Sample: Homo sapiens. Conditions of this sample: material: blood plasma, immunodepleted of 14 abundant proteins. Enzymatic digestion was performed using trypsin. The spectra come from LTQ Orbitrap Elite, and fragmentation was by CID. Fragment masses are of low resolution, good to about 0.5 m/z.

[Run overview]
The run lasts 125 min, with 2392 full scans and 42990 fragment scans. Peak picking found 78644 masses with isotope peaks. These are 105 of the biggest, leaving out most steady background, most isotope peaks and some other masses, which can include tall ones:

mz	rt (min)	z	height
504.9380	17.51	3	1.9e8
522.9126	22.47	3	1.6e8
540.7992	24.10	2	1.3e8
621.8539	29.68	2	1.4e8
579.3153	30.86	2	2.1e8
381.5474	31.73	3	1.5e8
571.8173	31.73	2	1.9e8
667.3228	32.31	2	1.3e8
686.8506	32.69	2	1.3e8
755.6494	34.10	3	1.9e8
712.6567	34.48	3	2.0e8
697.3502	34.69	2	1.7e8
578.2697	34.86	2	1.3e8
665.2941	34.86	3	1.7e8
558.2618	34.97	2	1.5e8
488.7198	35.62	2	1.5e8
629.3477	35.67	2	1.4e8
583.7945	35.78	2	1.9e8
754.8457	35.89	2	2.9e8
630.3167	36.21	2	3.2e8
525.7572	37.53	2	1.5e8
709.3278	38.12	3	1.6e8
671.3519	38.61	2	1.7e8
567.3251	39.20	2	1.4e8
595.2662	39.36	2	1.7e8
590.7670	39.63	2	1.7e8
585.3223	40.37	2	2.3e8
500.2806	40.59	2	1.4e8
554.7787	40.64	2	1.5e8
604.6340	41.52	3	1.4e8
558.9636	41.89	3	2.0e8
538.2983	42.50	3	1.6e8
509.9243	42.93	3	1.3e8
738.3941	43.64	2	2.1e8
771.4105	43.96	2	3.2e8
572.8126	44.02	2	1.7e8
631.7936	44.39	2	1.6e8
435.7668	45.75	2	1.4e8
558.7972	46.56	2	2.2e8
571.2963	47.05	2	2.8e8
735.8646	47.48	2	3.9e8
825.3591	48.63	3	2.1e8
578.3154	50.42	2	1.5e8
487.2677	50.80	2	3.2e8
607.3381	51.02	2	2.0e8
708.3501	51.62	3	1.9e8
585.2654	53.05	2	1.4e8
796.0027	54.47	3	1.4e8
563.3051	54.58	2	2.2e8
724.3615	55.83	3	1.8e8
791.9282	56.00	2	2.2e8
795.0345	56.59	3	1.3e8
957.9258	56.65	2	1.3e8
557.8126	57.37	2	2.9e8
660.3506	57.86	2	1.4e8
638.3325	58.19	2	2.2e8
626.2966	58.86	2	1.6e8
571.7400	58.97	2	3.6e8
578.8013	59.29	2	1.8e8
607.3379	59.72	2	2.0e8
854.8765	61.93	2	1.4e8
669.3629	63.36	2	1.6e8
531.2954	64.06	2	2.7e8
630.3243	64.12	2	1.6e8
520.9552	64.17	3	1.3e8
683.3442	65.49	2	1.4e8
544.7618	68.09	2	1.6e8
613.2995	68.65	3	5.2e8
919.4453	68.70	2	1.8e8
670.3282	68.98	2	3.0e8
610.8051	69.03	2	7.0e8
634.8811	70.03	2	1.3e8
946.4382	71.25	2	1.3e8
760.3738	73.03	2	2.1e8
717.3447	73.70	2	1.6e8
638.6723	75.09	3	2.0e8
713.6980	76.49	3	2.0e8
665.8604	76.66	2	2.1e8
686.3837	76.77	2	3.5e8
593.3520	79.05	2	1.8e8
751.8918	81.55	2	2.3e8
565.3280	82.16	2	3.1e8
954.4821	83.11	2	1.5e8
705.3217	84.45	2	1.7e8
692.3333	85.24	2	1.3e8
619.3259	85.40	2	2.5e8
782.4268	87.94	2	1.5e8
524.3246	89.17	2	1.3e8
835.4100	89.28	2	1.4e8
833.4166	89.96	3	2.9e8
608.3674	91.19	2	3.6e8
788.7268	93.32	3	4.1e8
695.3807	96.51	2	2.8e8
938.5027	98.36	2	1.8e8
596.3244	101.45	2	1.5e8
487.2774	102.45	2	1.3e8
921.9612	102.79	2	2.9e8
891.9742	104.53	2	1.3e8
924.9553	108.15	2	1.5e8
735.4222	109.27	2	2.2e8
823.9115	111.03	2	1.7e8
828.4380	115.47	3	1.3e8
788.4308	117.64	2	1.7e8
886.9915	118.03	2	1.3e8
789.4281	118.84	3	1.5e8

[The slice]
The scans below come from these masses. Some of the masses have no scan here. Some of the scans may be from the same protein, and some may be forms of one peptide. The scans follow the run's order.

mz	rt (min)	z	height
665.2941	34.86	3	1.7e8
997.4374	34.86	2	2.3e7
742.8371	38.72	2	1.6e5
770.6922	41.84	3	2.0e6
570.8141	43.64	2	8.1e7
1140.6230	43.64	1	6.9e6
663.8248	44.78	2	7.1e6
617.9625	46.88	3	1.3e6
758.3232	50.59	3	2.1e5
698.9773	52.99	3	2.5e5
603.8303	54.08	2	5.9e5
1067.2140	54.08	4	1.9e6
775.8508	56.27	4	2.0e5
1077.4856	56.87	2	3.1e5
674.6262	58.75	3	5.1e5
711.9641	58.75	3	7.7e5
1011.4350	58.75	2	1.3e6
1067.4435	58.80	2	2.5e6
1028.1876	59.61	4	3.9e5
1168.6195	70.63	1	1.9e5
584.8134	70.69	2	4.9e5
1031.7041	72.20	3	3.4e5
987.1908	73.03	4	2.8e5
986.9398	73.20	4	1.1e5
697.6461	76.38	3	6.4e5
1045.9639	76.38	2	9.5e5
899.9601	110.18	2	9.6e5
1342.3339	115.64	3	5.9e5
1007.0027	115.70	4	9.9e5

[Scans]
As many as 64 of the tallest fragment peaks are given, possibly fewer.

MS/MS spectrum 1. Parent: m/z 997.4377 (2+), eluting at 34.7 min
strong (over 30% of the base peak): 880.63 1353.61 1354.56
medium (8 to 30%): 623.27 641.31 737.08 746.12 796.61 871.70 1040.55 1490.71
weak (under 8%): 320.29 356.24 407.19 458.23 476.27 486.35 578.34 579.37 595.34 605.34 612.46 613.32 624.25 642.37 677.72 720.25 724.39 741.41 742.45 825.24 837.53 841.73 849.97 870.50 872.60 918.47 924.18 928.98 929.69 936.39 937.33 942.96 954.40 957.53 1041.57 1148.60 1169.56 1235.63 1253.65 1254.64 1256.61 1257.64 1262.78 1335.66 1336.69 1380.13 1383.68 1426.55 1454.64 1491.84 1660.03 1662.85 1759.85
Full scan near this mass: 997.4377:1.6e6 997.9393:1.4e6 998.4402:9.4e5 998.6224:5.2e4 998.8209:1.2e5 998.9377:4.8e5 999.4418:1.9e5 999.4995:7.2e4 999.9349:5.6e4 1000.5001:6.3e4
Matched peaks:
1353.61  y11
880.63  y15²⁺
1354.56  y11 isotope
1040.55  y8
623.27  b6-H2O
1490.71  y12
737.08  y12-H2O²⁺
871.70  y15-H2O²⁺
796.61  y13²⁺
746.12  y12²⁺
641.31  b6
1491.84  y12 isotope
924.18  y16²⁺
1041.57  y8 isotope
613.32  a6
1335.66  y11-H2O
1253.65  b12
870.50  y6
741.41  y5
1256.61  y10
612.46  y4
476.27  a5
642.37  b6 isotope
1169.56  y9
954.40  b9
1759.85  y15
595.34  y4-NH3
1254.64  b12 isotope
486.35  b5-H2O
1235.63  b12-H2O
624.25  b6-H2O isotope
Best hit: FSPATHPSEGLEENYC[Carbamidomethyl]R
How sure: 99%
Protein: Plasminogen (PLG, P00747)

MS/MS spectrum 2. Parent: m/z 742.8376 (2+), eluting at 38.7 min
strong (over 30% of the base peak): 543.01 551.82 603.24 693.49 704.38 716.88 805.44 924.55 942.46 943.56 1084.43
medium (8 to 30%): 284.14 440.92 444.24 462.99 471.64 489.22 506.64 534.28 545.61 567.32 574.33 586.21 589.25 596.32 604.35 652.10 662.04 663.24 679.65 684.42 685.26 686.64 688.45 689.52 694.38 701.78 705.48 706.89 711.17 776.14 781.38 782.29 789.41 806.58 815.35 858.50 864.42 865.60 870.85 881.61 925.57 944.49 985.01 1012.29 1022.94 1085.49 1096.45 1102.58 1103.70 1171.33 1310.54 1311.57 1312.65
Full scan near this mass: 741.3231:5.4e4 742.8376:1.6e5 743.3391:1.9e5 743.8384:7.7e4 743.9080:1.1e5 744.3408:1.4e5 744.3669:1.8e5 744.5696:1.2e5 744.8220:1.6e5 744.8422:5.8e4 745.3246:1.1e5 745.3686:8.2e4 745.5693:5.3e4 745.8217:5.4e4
Matched peaks:
805.44  y7
693.49  y11²⁺
942.46  y8
704.38  y6
551.82  y9²⁺
943.56  y8 isotope
543.01  b4 or y9-H2O²⁺
603.24  y5
489.22  y4
586.21  y5-NH3
806.58  y7 isotope
705.48  y6 isotope
1102.58  y9
1310.54  b11
781.38  b6
1311.57  b11 isotope
604.35  y5 isotope
1103.70  y9 isotope
Best hit: [Formyl]-APWC[Carbamidomethyl]HTTNSQVR
How sure: 90%
Protein: Plasminogen (PLG, P00747)

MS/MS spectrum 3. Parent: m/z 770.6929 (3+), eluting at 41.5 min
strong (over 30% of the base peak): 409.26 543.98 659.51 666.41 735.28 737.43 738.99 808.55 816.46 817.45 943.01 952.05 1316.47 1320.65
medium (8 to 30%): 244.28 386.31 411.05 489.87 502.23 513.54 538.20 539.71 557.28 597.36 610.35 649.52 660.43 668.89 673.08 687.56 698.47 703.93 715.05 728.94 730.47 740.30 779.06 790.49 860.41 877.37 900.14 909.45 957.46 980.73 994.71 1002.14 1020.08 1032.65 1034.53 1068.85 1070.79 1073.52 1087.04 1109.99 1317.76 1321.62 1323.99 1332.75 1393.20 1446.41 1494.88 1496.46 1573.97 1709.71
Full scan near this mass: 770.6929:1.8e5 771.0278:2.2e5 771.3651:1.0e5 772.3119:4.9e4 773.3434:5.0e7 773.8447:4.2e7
Matched peaks: none
Best hit: unknown

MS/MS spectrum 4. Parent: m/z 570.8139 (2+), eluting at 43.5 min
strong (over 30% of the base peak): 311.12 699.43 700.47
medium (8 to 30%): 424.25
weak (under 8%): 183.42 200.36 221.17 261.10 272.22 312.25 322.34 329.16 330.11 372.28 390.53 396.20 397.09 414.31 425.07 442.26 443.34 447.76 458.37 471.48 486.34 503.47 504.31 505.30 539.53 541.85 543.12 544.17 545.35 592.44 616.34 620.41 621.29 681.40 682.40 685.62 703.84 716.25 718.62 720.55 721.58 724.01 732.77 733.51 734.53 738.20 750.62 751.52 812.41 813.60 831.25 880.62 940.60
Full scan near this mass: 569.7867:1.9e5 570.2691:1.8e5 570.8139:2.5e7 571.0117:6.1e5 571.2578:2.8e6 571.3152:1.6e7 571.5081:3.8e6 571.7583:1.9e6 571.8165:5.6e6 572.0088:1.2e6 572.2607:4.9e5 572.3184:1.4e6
Matched peaks:
699.43  y6
311.12  b3-H2O
700.47  y6 isotope
424.25  b4-H2O
442.26  b4
733.51  b7-H2O
329.16  b3
414.31  a4
503.47  y4
812.41  y7
880.62  b8
681.40  y6-H2O
539.53  b5
620.41  b6-H2O
940.60  y8
261.10  y2
751.52  b7
425.07  b4-H2O isotope
443.34  b4 isotope
504.31  y4 isotope
Best hit: EAQLPVIENK
How sure: 99%
Protein: Plasminogen (PLG, P00747)

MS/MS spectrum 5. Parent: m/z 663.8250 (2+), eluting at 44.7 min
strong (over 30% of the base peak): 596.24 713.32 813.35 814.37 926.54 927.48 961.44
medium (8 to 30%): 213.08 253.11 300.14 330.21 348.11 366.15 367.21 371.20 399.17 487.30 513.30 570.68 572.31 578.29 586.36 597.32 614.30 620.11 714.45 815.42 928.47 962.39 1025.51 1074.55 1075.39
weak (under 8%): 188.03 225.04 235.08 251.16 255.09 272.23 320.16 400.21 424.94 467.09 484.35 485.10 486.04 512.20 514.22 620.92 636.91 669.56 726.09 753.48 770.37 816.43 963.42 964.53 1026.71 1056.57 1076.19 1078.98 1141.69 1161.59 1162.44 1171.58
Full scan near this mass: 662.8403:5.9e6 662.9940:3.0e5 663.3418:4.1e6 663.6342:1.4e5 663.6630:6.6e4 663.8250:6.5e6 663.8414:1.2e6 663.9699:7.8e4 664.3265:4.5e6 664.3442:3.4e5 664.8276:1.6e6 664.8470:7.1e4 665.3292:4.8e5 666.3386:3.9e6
Matched peaks:
713.32  y6
814.37  y7
961.44  y8
596.24  b5-H2O
714.45  y6 isotope
366.15  b3
815.42  y7 isotope
1074.55  y9
962.39  y8 isotope
348.11  b3-H2O
513.30  b4
614.30  b5
572.31  y10-H2O²⁺
253.11  b2
487.30  y4
1075.39  y9 isotope
597.32  b5-H2O isotope
367.21  b3 isotope
514.22  b4 isotope
1161.59  y10
272.23  y2
235.08  b2-H2O
1056.57  y9-H2O
1162.44  y10 isotope
225.04  a2
255.09  y2-NH3
Best hit: [Formyl]-HSIFTPETNPR
How sure: 80%
Not ruled out: HS[Formyl]IFTPETNPR - 5%
Protein: Plasminogen (PLG, P00747)

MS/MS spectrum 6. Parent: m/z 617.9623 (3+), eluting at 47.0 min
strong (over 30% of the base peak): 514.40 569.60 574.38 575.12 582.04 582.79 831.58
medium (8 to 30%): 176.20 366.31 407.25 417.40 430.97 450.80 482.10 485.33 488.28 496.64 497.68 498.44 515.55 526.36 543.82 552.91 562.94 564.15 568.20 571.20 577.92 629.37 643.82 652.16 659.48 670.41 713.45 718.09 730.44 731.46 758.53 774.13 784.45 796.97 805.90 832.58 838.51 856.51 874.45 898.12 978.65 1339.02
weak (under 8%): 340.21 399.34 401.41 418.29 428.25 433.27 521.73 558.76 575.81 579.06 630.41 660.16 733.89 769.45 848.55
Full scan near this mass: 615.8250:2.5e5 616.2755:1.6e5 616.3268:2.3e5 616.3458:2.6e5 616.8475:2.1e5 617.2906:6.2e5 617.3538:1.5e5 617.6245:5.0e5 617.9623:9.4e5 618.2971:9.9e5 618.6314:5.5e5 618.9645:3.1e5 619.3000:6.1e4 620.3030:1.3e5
Matched peaks:
514.40  y4
569.60  y9²⁺
575.12  y13³⁺
831.58  y7
515.55  y4 isotope
978.65  y8
713.45  y6-NH3
730.44  y6
417.40  y3
856.51  b6-H2O
874.45  b6
552.91  b8-H2O²⁺
629.37  y5
Best hit: ELRPW[Dioxidation]C[Carbamidomethyl]FTTDPNKR
How sure: 80%
Protein: Plasminogen (PLG, P00747), if the peptide is right

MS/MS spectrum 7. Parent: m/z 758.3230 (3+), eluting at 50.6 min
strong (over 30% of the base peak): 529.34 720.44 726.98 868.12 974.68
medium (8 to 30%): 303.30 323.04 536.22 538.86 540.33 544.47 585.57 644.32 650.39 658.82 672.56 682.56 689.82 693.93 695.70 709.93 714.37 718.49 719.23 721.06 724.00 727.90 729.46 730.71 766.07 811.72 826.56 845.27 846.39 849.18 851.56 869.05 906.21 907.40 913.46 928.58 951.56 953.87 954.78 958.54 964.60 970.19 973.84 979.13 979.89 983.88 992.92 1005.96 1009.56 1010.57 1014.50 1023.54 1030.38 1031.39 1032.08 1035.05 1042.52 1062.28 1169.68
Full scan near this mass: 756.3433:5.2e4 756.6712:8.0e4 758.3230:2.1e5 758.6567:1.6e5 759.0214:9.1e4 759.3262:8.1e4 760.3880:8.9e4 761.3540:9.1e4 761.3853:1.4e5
Matched peaks:
720.44  y18³⁺
868.12  y14²⁺
726.98  y11²⁺
529.34  y4
846.39  y7
714.37  b12²⁺
1009.56  y8
973.84  y16²⁺
644.32  y5
303.30  y2
585.57  y9²⁺
1010.57  y8 isotope
1169.68  y9
Best hit: NPDN[Ammonia-loss]DPQGPWC[Carbamidomethyl]YTTDPEKR
How sure: 70%
Protein: Plasminogen (PLG, P00747), if the peptide is right

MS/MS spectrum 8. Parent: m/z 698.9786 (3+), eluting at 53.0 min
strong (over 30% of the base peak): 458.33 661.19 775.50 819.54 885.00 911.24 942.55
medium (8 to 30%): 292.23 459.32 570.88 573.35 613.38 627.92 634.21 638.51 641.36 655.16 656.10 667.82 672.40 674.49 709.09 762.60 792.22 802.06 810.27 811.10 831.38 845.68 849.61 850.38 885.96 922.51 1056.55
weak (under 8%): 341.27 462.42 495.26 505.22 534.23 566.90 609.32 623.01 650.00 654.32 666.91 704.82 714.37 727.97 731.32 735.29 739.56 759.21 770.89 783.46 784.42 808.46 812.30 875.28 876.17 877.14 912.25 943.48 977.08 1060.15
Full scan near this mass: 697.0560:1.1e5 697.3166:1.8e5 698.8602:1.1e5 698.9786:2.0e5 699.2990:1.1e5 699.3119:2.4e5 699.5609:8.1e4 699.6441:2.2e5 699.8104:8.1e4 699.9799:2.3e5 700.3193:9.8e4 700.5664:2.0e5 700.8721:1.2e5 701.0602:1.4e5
Matched peaks:
661.19  y17³⁺ or b11²⁺
458.33  y4
911.24  b16²⁺
885.00  y15²⁺
775.50  y7
819.54  b14²⁺
942.55  y16²⁺
674.49  y6
573.35  y5
849.61  y14²⁺
459.32  y4 isotope
641.36  b6
922.51  y8
792.22  y13²⁺
613.38  a6
727.97  y12²⁺
495.26  b5-H2O
Best hit: NPDADKGPW[Dioxidation]C[Carbamidomethyl]FTTDPSVR
How sure: 85%
Protein: Plasminogen (PLG, P00747)

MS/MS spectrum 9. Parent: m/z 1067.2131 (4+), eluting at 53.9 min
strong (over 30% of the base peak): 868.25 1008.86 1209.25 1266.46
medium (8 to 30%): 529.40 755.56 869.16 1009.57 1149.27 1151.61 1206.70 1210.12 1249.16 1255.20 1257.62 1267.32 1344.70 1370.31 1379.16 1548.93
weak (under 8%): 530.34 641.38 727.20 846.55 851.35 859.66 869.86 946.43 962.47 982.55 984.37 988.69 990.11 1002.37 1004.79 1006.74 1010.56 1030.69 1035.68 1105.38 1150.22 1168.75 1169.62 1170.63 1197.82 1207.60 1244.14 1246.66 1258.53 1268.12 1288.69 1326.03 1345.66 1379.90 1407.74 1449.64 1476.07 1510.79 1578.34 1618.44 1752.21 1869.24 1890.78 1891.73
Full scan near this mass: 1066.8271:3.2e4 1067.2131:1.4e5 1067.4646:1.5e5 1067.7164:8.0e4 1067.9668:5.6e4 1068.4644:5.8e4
Matched peaks:
868.25  y14²⁺
1266.46  b22²⁺
529.40  y4
1548.93  b27²⁺
755.56  y12²⁺
1009.57  y8
1151.61  b20²⁺ or y9-H2O
1344.70  y34³⁺
982.55  y16²⁺
846.55  y7
641.38  b6
1010.56  y8 isotope
530.34  y4 isotope
Best hit: FSPATHPSEGLEENYC[Carbamidomethyl]RNPDNDPQGPWC[Carbamidomethyl]YTTDPEKR selected as M+1
How sure: 30%
Not ruled out: FSPATHPSEGLEENYC[Carbamidomethyl]RNPDN[Deamidated]DPQGPWC[Carbamidomethyl]YTTDPEKR - 20%; FSPATHPSEGLEEN[Deamidated]YC[Carbamidomethyl]RNPDNDPQGPWC[Carbamidomethyl]YTTDPEKR - 15%; FSPATHPSEGLEENYC[Carbamidomethyl]RN[Deamidated]PDNDPQGPWC[Carbamidomethyl]YTTDPEKR - 10%
Protein: Plasminogen (PLG, P00747), if the peptide is right

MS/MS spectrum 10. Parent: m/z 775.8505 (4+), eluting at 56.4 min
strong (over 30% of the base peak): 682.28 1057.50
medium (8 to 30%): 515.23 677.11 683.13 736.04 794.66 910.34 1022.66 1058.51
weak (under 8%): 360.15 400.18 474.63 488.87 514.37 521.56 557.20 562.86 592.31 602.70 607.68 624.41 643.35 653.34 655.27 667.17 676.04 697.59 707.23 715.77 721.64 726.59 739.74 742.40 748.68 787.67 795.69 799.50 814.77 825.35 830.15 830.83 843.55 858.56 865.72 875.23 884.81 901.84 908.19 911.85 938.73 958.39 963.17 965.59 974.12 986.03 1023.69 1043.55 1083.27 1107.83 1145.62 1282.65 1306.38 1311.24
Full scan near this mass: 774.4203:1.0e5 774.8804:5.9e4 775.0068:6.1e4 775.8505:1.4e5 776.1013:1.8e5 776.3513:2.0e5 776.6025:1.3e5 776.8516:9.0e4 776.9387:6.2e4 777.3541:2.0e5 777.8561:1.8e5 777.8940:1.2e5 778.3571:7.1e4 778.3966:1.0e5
Matched peaks:
682.28  y18³⁺
1057.50  b8
1022.66  y18²⁺
910.34  y16²⁺ or b23³⁺
1058.51  b8 isotope
794.66  y14²⁺
974.12  y17²⁺
958.39  b7
1282.65  b10
843.55  b6
Best hit: KLYDYC[Carbamidomethyl]DVPQC[Carbamidomethyl]AAPS[Formyl]FDC[Carbamidomethyl]GKPQVEPK
How sure: 25%
Not ruled out: KLYDYC[Carbamidomethyl]DVPQC[Carbamidomethyl]AAPSFDC[Carbamidomethyl]GK[Formyl]PQVEPK - 10%
Protein: Plasminogen (PLG, P00747), if the peptide is right

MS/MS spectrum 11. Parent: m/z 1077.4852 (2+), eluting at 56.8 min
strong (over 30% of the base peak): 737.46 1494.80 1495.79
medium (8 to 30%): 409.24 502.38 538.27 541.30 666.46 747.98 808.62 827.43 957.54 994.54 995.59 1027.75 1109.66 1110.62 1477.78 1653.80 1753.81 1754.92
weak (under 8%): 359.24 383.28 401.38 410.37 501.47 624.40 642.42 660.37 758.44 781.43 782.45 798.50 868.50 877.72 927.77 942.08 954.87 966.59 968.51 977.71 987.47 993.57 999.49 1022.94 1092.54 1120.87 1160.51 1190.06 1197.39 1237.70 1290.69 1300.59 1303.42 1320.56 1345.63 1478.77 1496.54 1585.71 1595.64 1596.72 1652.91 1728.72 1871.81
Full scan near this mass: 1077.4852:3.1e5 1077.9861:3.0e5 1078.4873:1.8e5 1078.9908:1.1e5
Matched peaks:
1494.80  y12
1495.79  y12 isotope
737.46  y6
994.54  y8
747.98  y12²⁺
409.24  y3
808.62  y7
666.46  y5
1753.81  y15
538.27  y4
541.30  b6-H2O
502.38  b5
1477.78  y12-NH3
1109.66  y9
995.59  y8 isotope
1754.92  y15 isotope
1652.91  y14
1237.70  y10
798.50  y13²⁺
877.72  y15²⁺
868.50  y15-H2O²⁺
383.28  b4-H2O
1478.77  y12-NH3 isotope
660.37  b7
968.51  y17-H2O²⁺
410.37  y3 isotope
401.38  b4
1160.51  b11
642.42  b7-H2O
1092.54  y9-NH3
Best hit: [Formyl]-ATTVTGTPC[Carbamidomethyl]QDWAAQEPHR
How sure: 80%
Protein: Plasminogen (PLG, P00747), if the peptide is right

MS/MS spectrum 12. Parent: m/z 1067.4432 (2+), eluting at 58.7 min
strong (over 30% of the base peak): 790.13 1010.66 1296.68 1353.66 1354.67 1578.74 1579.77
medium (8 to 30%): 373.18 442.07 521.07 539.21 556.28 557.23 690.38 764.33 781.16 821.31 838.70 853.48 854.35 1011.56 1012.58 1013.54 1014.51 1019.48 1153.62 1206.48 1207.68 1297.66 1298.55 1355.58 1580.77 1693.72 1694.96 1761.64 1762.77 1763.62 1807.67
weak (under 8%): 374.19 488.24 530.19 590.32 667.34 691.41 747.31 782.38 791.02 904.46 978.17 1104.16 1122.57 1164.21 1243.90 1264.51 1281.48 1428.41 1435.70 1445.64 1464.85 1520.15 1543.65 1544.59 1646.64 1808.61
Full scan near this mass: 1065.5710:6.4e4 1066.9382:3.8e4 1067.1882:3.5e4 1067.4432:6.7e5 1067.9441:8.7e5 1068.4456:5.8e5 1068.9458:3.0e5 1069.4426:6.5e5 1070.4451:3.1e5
Matched peaks:
1578.74  y13
1010.66  y17²⁺
1579.77  y13 isotope
1353.66  y11
790.13  y13²⁺
1296.68  y10
1354.67  y11 isotope
781.16  y13-H2O²⁺ or b7
556.28  b5
1761.64  b15
853.48  y7
1297.66  y10 isotope
373.18  y3
764.33  b7-NH3
690.38  y6
1693.72  y14
1762.77  b15 isotope
1013.54  y8
1807.67  y15
854.35  y7 isotope
539.21  b5-NH3
821.31  b8-NH3
557.23  b5 isotope
1808.61  y15 isotope
1281.48  b11
488.24  y4
1264.51  b11-NH3
691.41  y6 isotope
374.19  y3 isotope
1646.64  b14
904.46  y15²⁺
Best hit: NPDNDPQGPWC[Carbamidomethyl]YTTDPEK
How sure: 99%
Protein: Plasminogen (PLG, P00747)

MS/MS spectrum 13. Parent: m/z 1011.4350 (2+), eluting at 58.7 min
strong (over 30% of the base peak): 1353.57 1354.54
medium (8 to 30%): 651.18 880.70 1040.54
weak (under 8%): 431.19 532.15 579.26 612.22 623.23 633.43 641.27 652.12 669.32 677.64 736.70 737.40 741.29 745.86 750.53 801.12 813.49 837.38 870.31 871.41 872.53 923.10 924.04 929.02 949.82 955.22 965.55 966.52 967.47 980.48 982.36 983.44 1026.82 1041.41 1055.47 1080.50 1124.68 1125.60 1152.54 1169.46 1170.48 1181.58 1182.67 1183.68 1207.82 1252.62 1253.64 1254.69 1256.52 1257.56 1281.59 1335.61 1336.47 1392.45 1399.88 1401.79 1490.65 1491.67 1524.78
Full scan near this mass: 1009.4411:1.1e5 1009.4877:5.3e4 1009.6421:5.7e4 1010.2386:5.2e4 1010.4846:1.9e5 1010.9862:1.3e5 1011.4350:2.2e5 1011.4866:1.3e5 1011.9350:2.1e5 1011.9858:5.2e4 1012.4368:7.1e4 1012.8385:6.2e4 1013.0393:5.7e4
Against scan 1, this peptide measures about 27.99 Da heavier. The peaks in common include that scan's y5, y6, y8, y10, y11, y12, y12²⁺ and y15²⁺. Shifted by that mass: that scan's b6 to 669.32, b9 to 982.36, b12 to 1281.59.
Matched peaks:
1353.57  y11
1354.54  y11 isotope
651.18  b6-H2O
1040.54  y8
880.70  y15²⁺
1256.52  y10
669.32  b6
1490.65  y12
1253.64  a12
741.29  y5
1335.61  y11-H2O
1281.59  b12
612.22  y4
1491.67  y12 isotope
1152.54  b11
870.31  y6
641.27  a6
1257.56  y10 isotope
983.44  y7
532.15  b5
745.86  y12²⁺
982.36  b9
652.12  b6-H2O isotope
1041.41  y8 isotope
431.19  b4
Best hit: [Formyl]-FSPATHPSEGLEENYC[Carbamidomethyl]R
How sure: 85%
Protein: Plasminogen (PLG, P00747)

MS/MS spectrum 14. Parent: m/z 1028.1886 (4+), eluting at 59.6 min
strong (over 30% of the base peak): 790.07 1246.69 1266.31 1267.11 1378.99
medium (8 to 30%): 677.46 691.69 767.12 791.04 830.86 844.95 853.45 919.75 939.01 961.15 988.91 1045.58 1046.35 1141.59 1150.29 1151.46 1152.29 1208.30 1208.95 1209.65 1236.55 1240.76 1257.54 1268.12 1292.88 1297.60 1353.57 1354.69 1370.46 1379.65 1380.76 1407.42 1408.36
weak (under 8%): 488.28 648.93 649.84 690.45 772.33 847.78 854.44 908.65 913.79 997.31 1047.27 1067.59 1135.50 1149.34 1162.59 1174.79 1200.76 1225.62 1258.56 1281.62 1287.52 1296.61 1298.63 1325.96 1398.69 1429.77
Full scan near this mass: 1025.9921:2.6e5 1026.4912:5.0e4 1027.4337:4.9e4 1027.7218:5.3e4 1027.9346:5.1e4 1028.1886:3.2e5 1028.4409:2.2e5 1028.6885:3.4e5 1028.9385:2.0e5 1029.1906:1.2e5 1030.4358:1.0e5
Matched peaks:
1266.31  b22²⁺
790.07  y13²⁺
1378.99  b24²⁺
1407.42  b25²⁺
1353.57  y11
677.46  y11²⁺
1045.58  b18²⁺
1354.69  y11 isotope
919.75  b24³⁺
1208.95  b21²⁺
988.91  b17²⁺
1236.55  y31³⁺ or b12-NH3
1151.46  b20²⁺
853.45  y7
488.28  y4
1296.61  y10
648.93  y10²⁺
690.45  y6
854.44  y7 isotope
1067.59  y18²⁺
Best hit: FSPATHPSEGLEENYC[Carbamidomethyl]RNPDNDPQGPWC[Carbamidomethyl]YTTDPEK selected as M+1
How sure: 75%
Not ruled out: FSPATHPSEGLEEN[Deamidated]YC[Carbamidomethyl]RNPDNDPQGPWC[Carbamidomethyl]YTTDPEK - 5%
Protein: Plasminogen (PLG, P00747), if the peptide is right

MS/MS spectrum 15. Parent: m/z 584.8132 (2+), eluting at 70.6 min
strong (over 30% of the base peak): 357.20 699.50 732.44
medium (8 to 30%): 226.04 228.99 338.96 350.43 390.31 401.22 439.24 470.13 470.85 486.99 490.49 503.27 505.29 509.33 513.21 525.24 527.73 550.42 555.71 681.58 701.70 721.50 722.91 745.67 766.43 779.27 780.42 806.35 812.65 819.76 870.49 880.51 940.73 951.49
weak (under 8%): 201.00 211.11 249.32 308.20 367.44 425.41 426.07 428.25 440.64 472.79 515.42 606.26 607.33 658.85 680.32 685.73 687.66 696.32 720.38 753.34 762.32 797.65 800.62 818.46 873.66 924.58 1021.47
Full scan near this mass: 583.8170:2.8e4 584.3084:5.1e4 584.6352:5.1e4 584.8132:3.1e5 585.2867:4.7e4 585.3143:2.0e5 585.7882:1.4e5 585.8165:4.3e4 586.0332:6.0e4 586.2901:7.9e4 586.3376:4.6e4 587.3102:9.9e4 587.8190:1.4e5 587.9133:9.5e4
Against scan 4, the neutral mass is about 28.00 Da heavier. Recurring here: that scan's y4, y6, y7 and y8. Shifted by that mass: that scan's b3 to 357.20, b4 to 470.13.
Matched peaks:
699.50  y6
357.20  b3
470.85  y8²⁺
812.65  y7
940.73  y8
503.27  y4
550.42  b5-NH3
470.13  b4
390.31  y3
350.43  y6²⁺
228.99  b2
211.11  b2-H2O
Best hit: [Formyl]-EAQLPVIENK
How sure: 85%
Protein: Plasminogen (PLG, P00747)

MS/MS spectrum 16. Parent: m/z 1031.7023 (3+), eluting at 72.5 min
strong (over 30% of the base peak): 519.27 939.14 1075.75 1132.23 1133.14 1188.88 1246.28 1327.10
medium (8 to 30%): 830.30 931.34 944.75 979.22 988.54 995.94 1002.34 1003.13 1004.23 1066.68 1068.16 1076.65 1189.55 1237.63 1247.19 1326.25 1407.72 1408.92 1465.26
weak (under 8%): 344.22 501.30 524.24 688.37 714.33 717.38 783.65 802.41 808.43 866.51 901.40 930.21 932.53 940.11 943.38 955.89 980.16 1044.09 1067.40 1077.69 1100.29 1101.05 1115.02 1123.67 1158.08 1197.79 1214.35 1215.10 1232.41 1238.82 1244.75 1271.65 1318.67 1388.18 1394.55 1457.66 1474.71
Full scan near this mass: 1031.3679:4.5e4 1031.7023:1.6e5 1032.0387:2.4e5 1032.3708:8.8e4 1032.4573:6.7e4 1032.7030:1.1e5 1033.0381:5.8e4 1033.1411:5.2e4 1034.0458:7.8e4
Matched peaks:
1132.23  y18²⁺
1075.75  y17²⁺
939.14  y22³⁺
1246.28  y20²⁺
1188.88  y19²⁺
1326.25  y21²⁺
1407.72  y22²⁺
1002.34  y16-H2O²⁺
1237.63  y20-H2O²⁺
931.34  y15²⁺
830.30  b6
1465.26  b23-H2O²⁺ or y23²⁺
717.38  b5
1388.18  b21²⁺
1232.41  b9
943.38  b7
Best hit: YDYC[Carbamidomethyl]DILEC[Carbamidomethyl]EEEC[Carbamidomethyl]M[Oxidation]HC[Carbamidomethyl]SGEN[Deamidated]YDGK
How sure: 90%
Protein: Plasminogen (PLG, P00747)

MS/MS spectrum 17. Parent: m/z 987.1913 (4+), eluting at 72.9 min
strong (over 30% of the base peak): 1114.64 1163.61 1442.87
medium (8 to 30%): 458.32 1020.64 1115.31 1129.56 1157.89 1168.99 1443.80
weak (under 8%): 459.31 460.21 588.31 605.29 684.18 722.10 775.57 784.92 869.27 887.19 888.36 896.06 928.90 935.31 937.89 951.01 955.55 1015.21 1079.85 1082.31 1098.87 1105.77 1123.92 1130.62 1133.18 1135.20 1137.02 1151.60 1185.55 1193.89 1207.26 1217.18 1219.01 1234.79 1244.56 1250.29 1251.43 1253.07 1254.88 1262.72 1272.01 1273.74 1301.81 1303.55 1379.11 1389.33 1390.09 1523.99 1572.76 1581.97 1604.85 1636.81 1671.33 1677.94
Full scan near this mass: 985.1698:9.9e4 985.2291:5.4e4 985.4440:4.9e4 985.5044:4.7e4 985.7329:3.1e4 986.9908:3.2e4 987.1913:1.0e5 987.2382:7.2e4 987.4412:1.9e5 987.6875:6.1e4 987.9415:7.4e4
Matched peaks:
1114.64  y29³⁺
1163.61  b30³⁺
458.32  y4
1168.99  y30³⁺
459.31  y4 isotope
775.57  y7
588.31  b5-NH3
605.29  b5
Best hit: TPENYPNAGLTMNYC[Carbamidomethyl]RNPDADKGPWC[Carbamidomethyl]FTTDPSVR selected as M+1
How sure: 20%
Not ruled out: TPENYPNAGLTMNYC[Carbamidomethyl]RN[Deamidated]PDADKGPWC[Carbamidomethyl]FTTDPSVR - 10%; TPENYPN[Deamidated]AGLTMNYC[Carbamidomethyl]RNPDADKGPWC[Carbamidomethyl]FTTDPSVR - 10%
Protein: Plasminogen (PLG, P00747), if the peptide is right

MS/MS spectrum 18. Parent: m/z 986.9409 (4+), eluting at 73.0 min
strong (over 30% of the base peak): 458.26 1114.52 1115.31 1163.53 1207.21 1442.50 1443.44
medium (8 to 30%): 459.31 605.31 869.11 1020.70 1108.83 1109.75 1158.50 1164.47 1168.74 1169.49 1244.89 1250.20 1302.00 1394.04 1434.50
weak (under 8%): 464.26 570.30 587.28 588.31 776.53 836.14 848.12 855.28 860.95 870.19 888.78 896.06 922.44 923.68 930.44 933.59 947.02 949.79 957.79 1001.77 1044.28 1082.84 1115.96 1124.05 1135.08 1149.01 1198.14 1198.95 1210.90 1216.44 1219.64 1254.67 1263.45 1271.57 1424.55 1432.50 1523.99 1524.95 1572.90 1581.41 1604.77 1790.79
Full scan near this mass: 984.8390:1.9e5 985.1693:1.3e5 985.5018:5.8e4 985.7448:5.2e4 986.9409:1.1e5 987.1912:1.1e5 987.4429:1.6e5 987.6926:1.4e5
Matched peaks:
1114.52  y29³⁺
1163.53  b30³⁺
458.26  y4
1158.50  b11
1168.74  y30³⁺
459.31  y4 isotope
1394.04  y23²⁺
605.31  b5
869.11  y15²⁺
922.44  y8
587.28  b5-H2O
1198.14  b21²⁺
Best hit: TPENYPNAGLTMNYC[Carbamidomethyl]RNPDADKGPWC[Carbamidomethyl]FTTDPSVR
How sure: 90%
Protein: Plasminogen (PLG, P00747)

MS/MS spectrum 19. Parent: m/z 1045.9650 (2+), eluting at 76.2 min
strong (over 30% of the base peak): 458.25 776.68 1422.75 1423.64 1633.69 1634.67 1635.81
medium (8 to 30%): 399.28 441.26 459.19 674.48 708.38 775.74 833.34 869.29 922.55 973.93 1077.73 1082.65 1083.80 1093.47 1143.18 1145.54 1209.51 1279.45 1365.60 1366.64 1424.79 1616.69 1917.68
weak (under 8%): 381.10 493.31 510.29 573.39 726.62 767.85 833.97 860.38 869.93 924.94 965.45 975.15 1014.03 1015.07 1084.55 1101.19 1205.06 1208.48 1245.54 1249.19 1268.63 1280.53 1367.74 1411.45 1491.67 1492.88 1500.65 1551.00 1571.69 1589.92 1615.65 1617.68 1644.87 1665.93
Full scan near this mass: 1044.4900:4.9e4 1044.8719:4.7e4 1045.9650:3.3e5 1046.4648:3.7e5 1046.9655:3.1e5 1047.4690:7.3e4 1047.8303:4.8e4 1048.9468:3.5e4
Relative to scan 8, this peptide measures about 4.00 Da lighter. Shared peaks include scan 8's y4, y5, y6 and y8.
Matched peaks:
1633.69  b14
458.25  y4
1634.67  b14 isotope
1422.75  y12
1423.64  y12 isotope
1365.60  y11
869.29  y15²⁺
775.74  y7 or y13²⁺
1366.64  y11 isotope
459.19  y4 isotope
1616.69  b14-NH3
1082.65  y9
922.55  y8
833.34  y14²⁺
708.38  b7-H2O
674.48  y6
441.26  y4-NH3
1083.80  y9 isotope
1665.93  y14
573.39  y5
1615.65  b14-H2O
1500.65  b13-H2O
1268.63  y10
726.62  b7
1617.68  b14-NH3 isotope
1551.00  y13
Best hit: [Formyl]-NPDADKGPWC[Carbamidomethyl]FTTDPSVR
How sure: 85%
Protein: Plasminogen (PLG, P00747)

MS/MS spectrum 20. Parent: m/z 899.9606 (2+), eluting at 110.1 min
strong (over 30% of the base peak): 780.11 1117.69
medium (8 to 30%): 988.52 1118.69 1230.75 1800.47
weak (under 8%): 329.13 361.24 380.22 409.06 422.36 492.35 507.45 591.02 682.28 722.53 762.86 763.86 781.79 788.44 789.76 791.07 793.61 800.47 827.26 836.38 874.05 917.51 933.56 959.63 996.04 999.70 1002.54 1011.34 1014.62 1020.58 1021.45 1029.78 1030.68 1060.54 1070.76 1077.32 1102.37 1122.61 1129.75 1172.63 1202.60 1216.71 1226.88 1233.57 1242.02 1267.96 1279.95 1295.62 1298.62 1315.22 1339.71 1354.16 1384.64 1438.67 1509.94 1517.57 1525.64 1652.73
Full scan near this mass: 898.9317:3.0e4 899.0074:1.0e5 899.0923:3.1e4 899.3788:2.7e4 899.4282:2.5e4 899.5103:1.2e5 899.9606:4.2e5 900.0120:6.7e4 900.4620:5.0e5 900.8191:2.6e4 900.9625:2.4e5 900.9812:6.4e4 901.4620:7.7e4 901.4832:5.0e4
Matched peaks:
780.11  y14²⁺
1117.69  y10
1118.69  y10 isotope
1230.75  y11
1002.54  y9-H2O
1020.58  y9
1060.54  b10-NH3
1509.94  b14
933.56  y8
722.53  y6
361.24  y3
1339.71  b12
682.28  b6
1438.67  b13
Best hit: [Formyl]-VIPAC[Carbamidomethyl]LPSPNYVVADR
How sure: 90%
Protein: Plasminogen (PLG, P00747)

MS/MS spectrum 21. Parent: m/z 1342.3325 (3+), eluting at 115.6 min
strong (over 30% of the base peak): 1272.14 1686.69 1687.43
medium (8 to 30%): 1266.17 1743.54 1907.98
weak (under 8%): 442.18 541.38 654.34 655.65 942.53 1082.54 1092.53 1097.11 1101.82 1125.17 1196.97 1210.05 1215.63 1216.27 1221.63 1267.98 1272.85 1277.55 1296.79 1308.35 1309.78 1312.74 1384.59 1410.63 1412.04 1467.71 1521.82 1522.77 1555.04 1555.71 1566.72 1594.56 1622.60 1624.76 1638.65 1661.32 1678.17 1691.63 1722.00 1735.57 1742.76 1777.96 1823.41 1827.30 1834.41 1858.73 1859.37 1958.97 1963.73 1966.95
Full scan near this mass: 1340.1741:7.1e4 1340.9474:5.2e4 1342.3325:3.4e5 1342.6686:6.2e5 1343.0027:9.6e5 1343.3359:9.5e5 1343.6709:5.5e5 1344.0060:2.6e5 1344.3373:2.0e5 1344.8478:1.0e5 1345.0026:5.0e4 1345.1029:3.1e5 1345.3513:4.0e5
Matched peaks:
1686.69  y31²⁺
1622.60  y16
1308.35  y24²⁺
1963.73  y36²⁺
Best hit: VIPAC[Carbamidomethyl]LPSPNYVVADRTEC[Carbamidomethyl]FITGWGETQGTFGAGLLK
How sure: 90%
Protein: Plasminogen (PLG, P00747)

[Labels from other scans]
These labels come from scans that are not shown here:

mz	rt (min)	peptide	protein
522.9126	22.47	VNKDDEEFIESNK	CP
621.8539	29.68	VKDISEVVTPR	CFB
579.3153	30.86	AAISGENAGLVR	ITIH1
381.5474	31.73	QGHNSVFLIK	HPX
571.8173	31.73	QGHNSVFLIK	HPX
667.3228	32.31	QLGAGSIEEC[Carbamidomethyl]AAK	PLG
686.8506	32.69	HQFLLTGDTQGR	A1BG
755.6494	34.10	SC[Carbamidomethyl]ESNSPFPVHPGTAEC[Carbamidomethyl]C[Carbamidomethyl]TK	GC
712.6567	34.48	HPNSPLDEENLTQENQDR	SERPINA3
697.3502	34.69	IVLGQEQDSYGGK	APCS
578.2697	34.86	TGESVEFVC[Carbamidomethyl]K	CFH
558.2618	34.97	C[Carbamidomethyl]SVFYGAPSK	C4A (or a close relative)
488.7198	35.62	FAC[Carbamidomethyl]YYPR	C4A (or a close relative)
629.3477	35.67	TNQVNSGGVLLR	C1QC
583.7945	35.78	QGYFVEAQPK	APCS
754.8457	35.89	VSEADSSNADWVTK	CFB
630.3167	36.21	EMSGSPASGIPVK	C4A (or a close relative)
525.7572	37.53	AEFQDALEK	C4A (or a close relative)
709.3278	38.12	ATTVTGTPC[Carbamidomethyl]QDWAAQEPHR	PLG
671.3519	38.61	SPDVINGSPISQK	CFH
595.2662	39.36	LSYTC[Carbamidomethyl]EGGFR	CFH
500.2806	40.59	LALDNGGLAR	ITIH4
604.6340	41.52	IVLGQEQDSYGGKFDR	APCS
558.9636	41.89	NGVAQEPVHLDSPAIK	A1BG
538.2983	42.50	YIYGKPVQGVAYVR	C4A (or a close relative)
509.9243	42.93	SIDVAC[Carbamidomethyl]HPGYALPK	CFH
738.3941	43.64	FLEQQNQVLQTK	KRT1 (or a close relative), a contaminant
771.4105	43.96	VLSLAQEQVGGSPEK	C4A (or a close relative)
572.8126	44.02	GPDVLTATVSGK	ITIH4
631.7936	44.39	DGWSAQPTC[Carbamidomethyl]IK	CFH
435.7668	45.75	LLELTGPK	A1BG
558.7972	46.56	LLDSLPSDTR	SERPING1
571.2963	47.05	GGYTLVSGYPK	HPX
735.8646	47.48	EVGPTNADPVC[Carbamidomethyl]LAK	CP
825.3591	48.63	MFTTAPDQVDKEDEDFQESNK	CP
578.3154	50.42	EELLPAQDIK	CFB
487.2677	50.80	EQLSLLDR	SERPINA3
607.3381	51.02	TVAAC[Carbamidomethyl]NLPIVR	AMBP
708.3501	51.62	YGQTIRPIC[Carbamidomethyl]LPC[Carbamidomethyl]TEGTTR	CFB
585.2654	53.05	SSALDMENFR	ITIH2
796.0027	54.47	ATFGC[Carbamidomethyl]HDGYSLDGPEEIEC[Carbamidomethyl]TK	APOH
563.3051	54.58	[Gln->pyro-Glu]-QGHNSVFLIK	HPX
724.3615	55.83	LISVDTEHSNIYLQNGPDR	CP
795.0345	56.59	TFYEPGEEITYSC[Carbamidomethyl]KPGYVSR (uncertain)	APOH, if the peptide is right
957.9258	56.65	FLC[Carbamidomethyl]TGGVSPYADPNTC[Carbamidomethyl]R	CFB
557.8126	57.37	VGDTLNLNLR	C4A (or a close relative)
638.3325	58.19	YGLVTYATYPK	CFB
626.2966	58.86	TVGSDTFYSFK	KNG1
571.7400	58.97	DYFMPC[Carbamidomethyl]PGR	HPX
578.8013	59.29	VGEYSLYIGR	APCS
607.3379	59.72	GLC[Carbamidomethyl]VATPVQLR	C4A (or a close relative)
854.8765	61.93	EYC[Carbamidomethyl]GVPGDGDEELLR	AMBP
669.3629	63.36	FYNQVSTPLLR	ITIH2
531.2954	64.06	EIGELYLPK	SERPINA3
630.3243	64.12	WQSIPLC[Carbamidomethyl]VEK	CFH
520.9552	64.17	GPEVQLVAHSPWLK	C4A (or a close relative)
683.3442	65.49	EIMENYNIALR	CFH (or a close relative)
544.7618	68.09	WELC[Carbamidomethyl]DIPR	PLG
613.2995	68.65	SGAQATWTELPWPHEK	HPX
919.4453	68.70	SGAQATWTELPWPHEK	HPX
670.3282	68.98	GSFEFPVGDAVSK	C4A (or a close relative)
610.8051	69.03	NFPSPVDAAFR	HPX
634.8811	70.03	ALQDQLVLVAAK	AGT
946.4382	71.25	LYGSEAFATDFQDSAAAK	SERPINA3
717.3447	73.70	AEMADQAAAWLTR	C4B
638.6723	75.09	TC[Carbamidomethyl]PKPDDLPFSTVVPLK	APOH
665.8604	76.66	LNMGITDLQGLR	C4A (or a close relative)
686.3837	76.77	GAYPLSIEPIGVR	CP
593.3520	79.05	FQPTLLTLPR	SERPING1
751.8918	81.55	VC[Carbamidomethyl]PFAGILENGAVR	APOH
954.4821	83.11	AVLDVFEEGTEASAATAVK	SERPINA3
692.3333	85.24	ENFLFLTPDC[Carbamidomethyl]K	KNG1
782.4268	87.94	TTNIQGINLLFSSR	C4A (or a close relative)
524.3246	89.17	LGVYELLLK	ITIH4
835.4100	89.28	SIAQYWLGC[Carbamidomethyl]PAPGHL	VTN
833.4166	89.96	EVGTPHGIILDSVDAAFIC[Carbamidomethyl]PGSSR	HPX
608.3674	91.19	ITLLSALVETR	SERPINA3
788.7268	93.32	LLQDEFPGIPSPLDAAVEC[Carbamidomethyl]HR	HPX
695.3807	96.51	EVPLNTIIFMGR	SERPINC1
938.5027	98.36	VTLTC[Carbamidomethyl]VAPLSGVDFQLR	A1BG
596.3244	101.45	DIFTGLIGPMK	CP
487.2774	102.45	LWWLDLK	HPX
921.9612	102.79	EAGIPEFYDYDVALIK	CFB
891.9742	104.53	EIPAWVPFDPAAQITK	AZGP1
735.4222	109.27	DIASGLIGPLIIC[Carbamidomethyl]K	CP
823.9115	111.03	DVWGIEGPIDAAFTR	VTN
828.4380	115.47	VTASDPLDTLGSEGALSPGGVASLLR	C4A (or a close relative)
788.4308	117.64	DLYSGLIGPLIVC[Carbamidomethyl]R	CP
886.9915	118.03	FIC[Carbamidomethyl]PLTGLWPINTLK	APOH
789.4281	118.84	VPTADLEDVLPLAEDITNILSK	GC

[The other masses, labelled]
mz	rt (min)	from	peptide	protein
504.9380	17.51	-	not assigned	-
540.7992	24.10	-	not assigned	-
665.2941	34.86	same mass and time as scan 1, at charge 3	FSPATHPSEGLEENYC[Carbamidomethyl]R	PLG
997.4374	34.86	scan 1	FSPATHPSEGLEENYC[Carbamidomethyl]R	PLG
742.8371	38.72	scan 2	[Formyl]-APWC[Carbamidomethyl]HTTNSQVR	PLG
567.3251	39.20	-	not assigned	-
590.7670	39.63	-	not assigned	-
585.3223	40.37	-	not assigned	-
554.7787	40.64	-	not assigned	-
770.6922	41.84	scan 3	not assigned	-
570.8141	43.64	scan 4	EAQLPVIENK	PLG
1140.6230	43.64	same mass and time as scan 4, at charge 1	EAQLPVIENK	PLG
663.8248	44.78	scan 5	[Formyl]-HSIFTPETNPR (site uncertain)	PLG
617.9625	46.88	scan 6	ELRPW[Dioxidation]C[Carbamidomethyl]FTTDPNKR (uncertain)	PLG, if the peptide is right
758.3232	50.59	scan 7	NPDN[Ammonia-loss]DPQGPWC[Carbamidomethyl]YTTDPEKR (uncertain)	PLG, if the peptide is right
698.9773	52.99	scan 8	NPDADKGPW[Dioxidation]C[Carbamidomethyl]FTTDPSVR	PLG
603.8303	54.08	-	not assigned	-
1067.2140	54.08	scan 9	FSPATHPSEGLEENYC[Carbamidomethyl]RNPDNDPQGPWC[Carbamidomethyl]YTTDPEKR selected as M+1 (only a guess)	PLG, if the peptide is right
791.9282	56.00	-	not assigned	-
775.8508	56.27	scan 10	KLYDYC[Carbamidomethyl]DVPQC[Carbamidomethyl]AAPS[Formyl]FDC[Carbamidomethyl]GKPQVEPK (only a guess)	PLG, if the peptide is right
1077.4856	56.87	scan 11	[Formyl]-ATTVTGTPC[Carbamidomethyl]QDWAAQEPHR (uncertain)	PLG, if the peptide is right
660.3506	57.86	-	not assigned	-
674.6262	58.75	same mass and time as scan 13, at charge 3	[Formyl]-FSPATHPSEGLEENYC[Carbamidomethyl]R	PLG
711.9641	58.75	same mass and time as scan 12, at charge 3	NPDNDPQGPWC[Carbamidomethyl]YTTDPEK	PLG
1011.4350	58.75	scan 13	[Formyl]-FSPATHPSEGLEENYC[Carbamidomethyl]R	PLG
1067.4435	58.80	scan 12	NPDNDPQGPWC[Carbamidomethyl]YTTDPEK	PLG
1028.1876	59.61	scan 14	FSPATHPSEGLEENYC[Carbamidomethyl]RNPDNDPQGPWC[Carbamidomethyl]YTTDPEK selected as M+1 (uncertain)	PLG, if the peptide is right
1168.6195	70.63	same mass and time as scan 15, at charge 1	[Formyl]-EAQLPVIENK	PLG
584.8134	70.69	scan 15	[Formyl]-EAQLPVIENK	PLG
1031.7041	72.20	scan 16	YDYC[Carbamidomethyl]DILEC[Carbamidomethyl]EEEC[Carbamidomethyl]M[Oxidation]HC[Carbamidomethyl]SGEN[Deamidated]YDGK	PLG
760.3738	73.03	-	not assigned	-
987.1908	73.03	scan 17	TPENYPNAGLTMNYC[Carbamidomethyl]RNPDADKGPWC[Carbamidomethyl]FTTDPSVR selected as M+1 (only a guess)	PLG, if the peptide is right
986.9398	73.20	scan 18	TPENYPNAGLTMNYC[Carbamidomethyl]RNPDADKGPWC[Carbamidomethyl]FTTDPSVR	PLG
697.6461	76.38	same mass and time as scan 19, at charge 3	[Formyl]-NPDADKGPWC[Carbamidomethyl]FTTDPSVR	PLG
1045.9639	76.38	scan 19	[Formyl]-NPDADKGPWC[Carbamidomethyl]FTTDPSVR	PLG
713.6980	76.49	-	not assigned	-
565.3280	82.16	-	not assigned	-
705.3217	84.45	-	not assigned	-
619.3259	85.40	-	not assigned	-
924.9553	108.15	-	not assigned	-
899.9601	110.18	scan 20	[Formyl]-VIPAC[Carbamidomethyl]LPSPNYVVADR	PLG
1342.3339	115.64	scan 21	VIPAC[Carbamidomethyl]LPSPNYVVADRTEC[Carbamidomethyl]FITGWGETQGTFGAGLLK	PLG
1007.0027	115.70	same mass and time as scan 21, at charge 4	VIPAC[Carbamidomethyl]LPSPNYVVADRTEC[Carbamidomethyl]FITGWGETQGTFGAGLLK	PLG

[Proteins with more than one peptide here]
- Scans 1, 2, 4, 5, 8, 12, 13, 15, 16, 18, 19, 20 and 21: 10 peptides of Plasminogen (PLG, P00747). These scans cover residues 137-171, 173-196, 332-343, 412-445, 513-523 and 681-727 of its 810 residues. Scans 6, 7, 9, 10, 11, 14 and 17 may belong here too.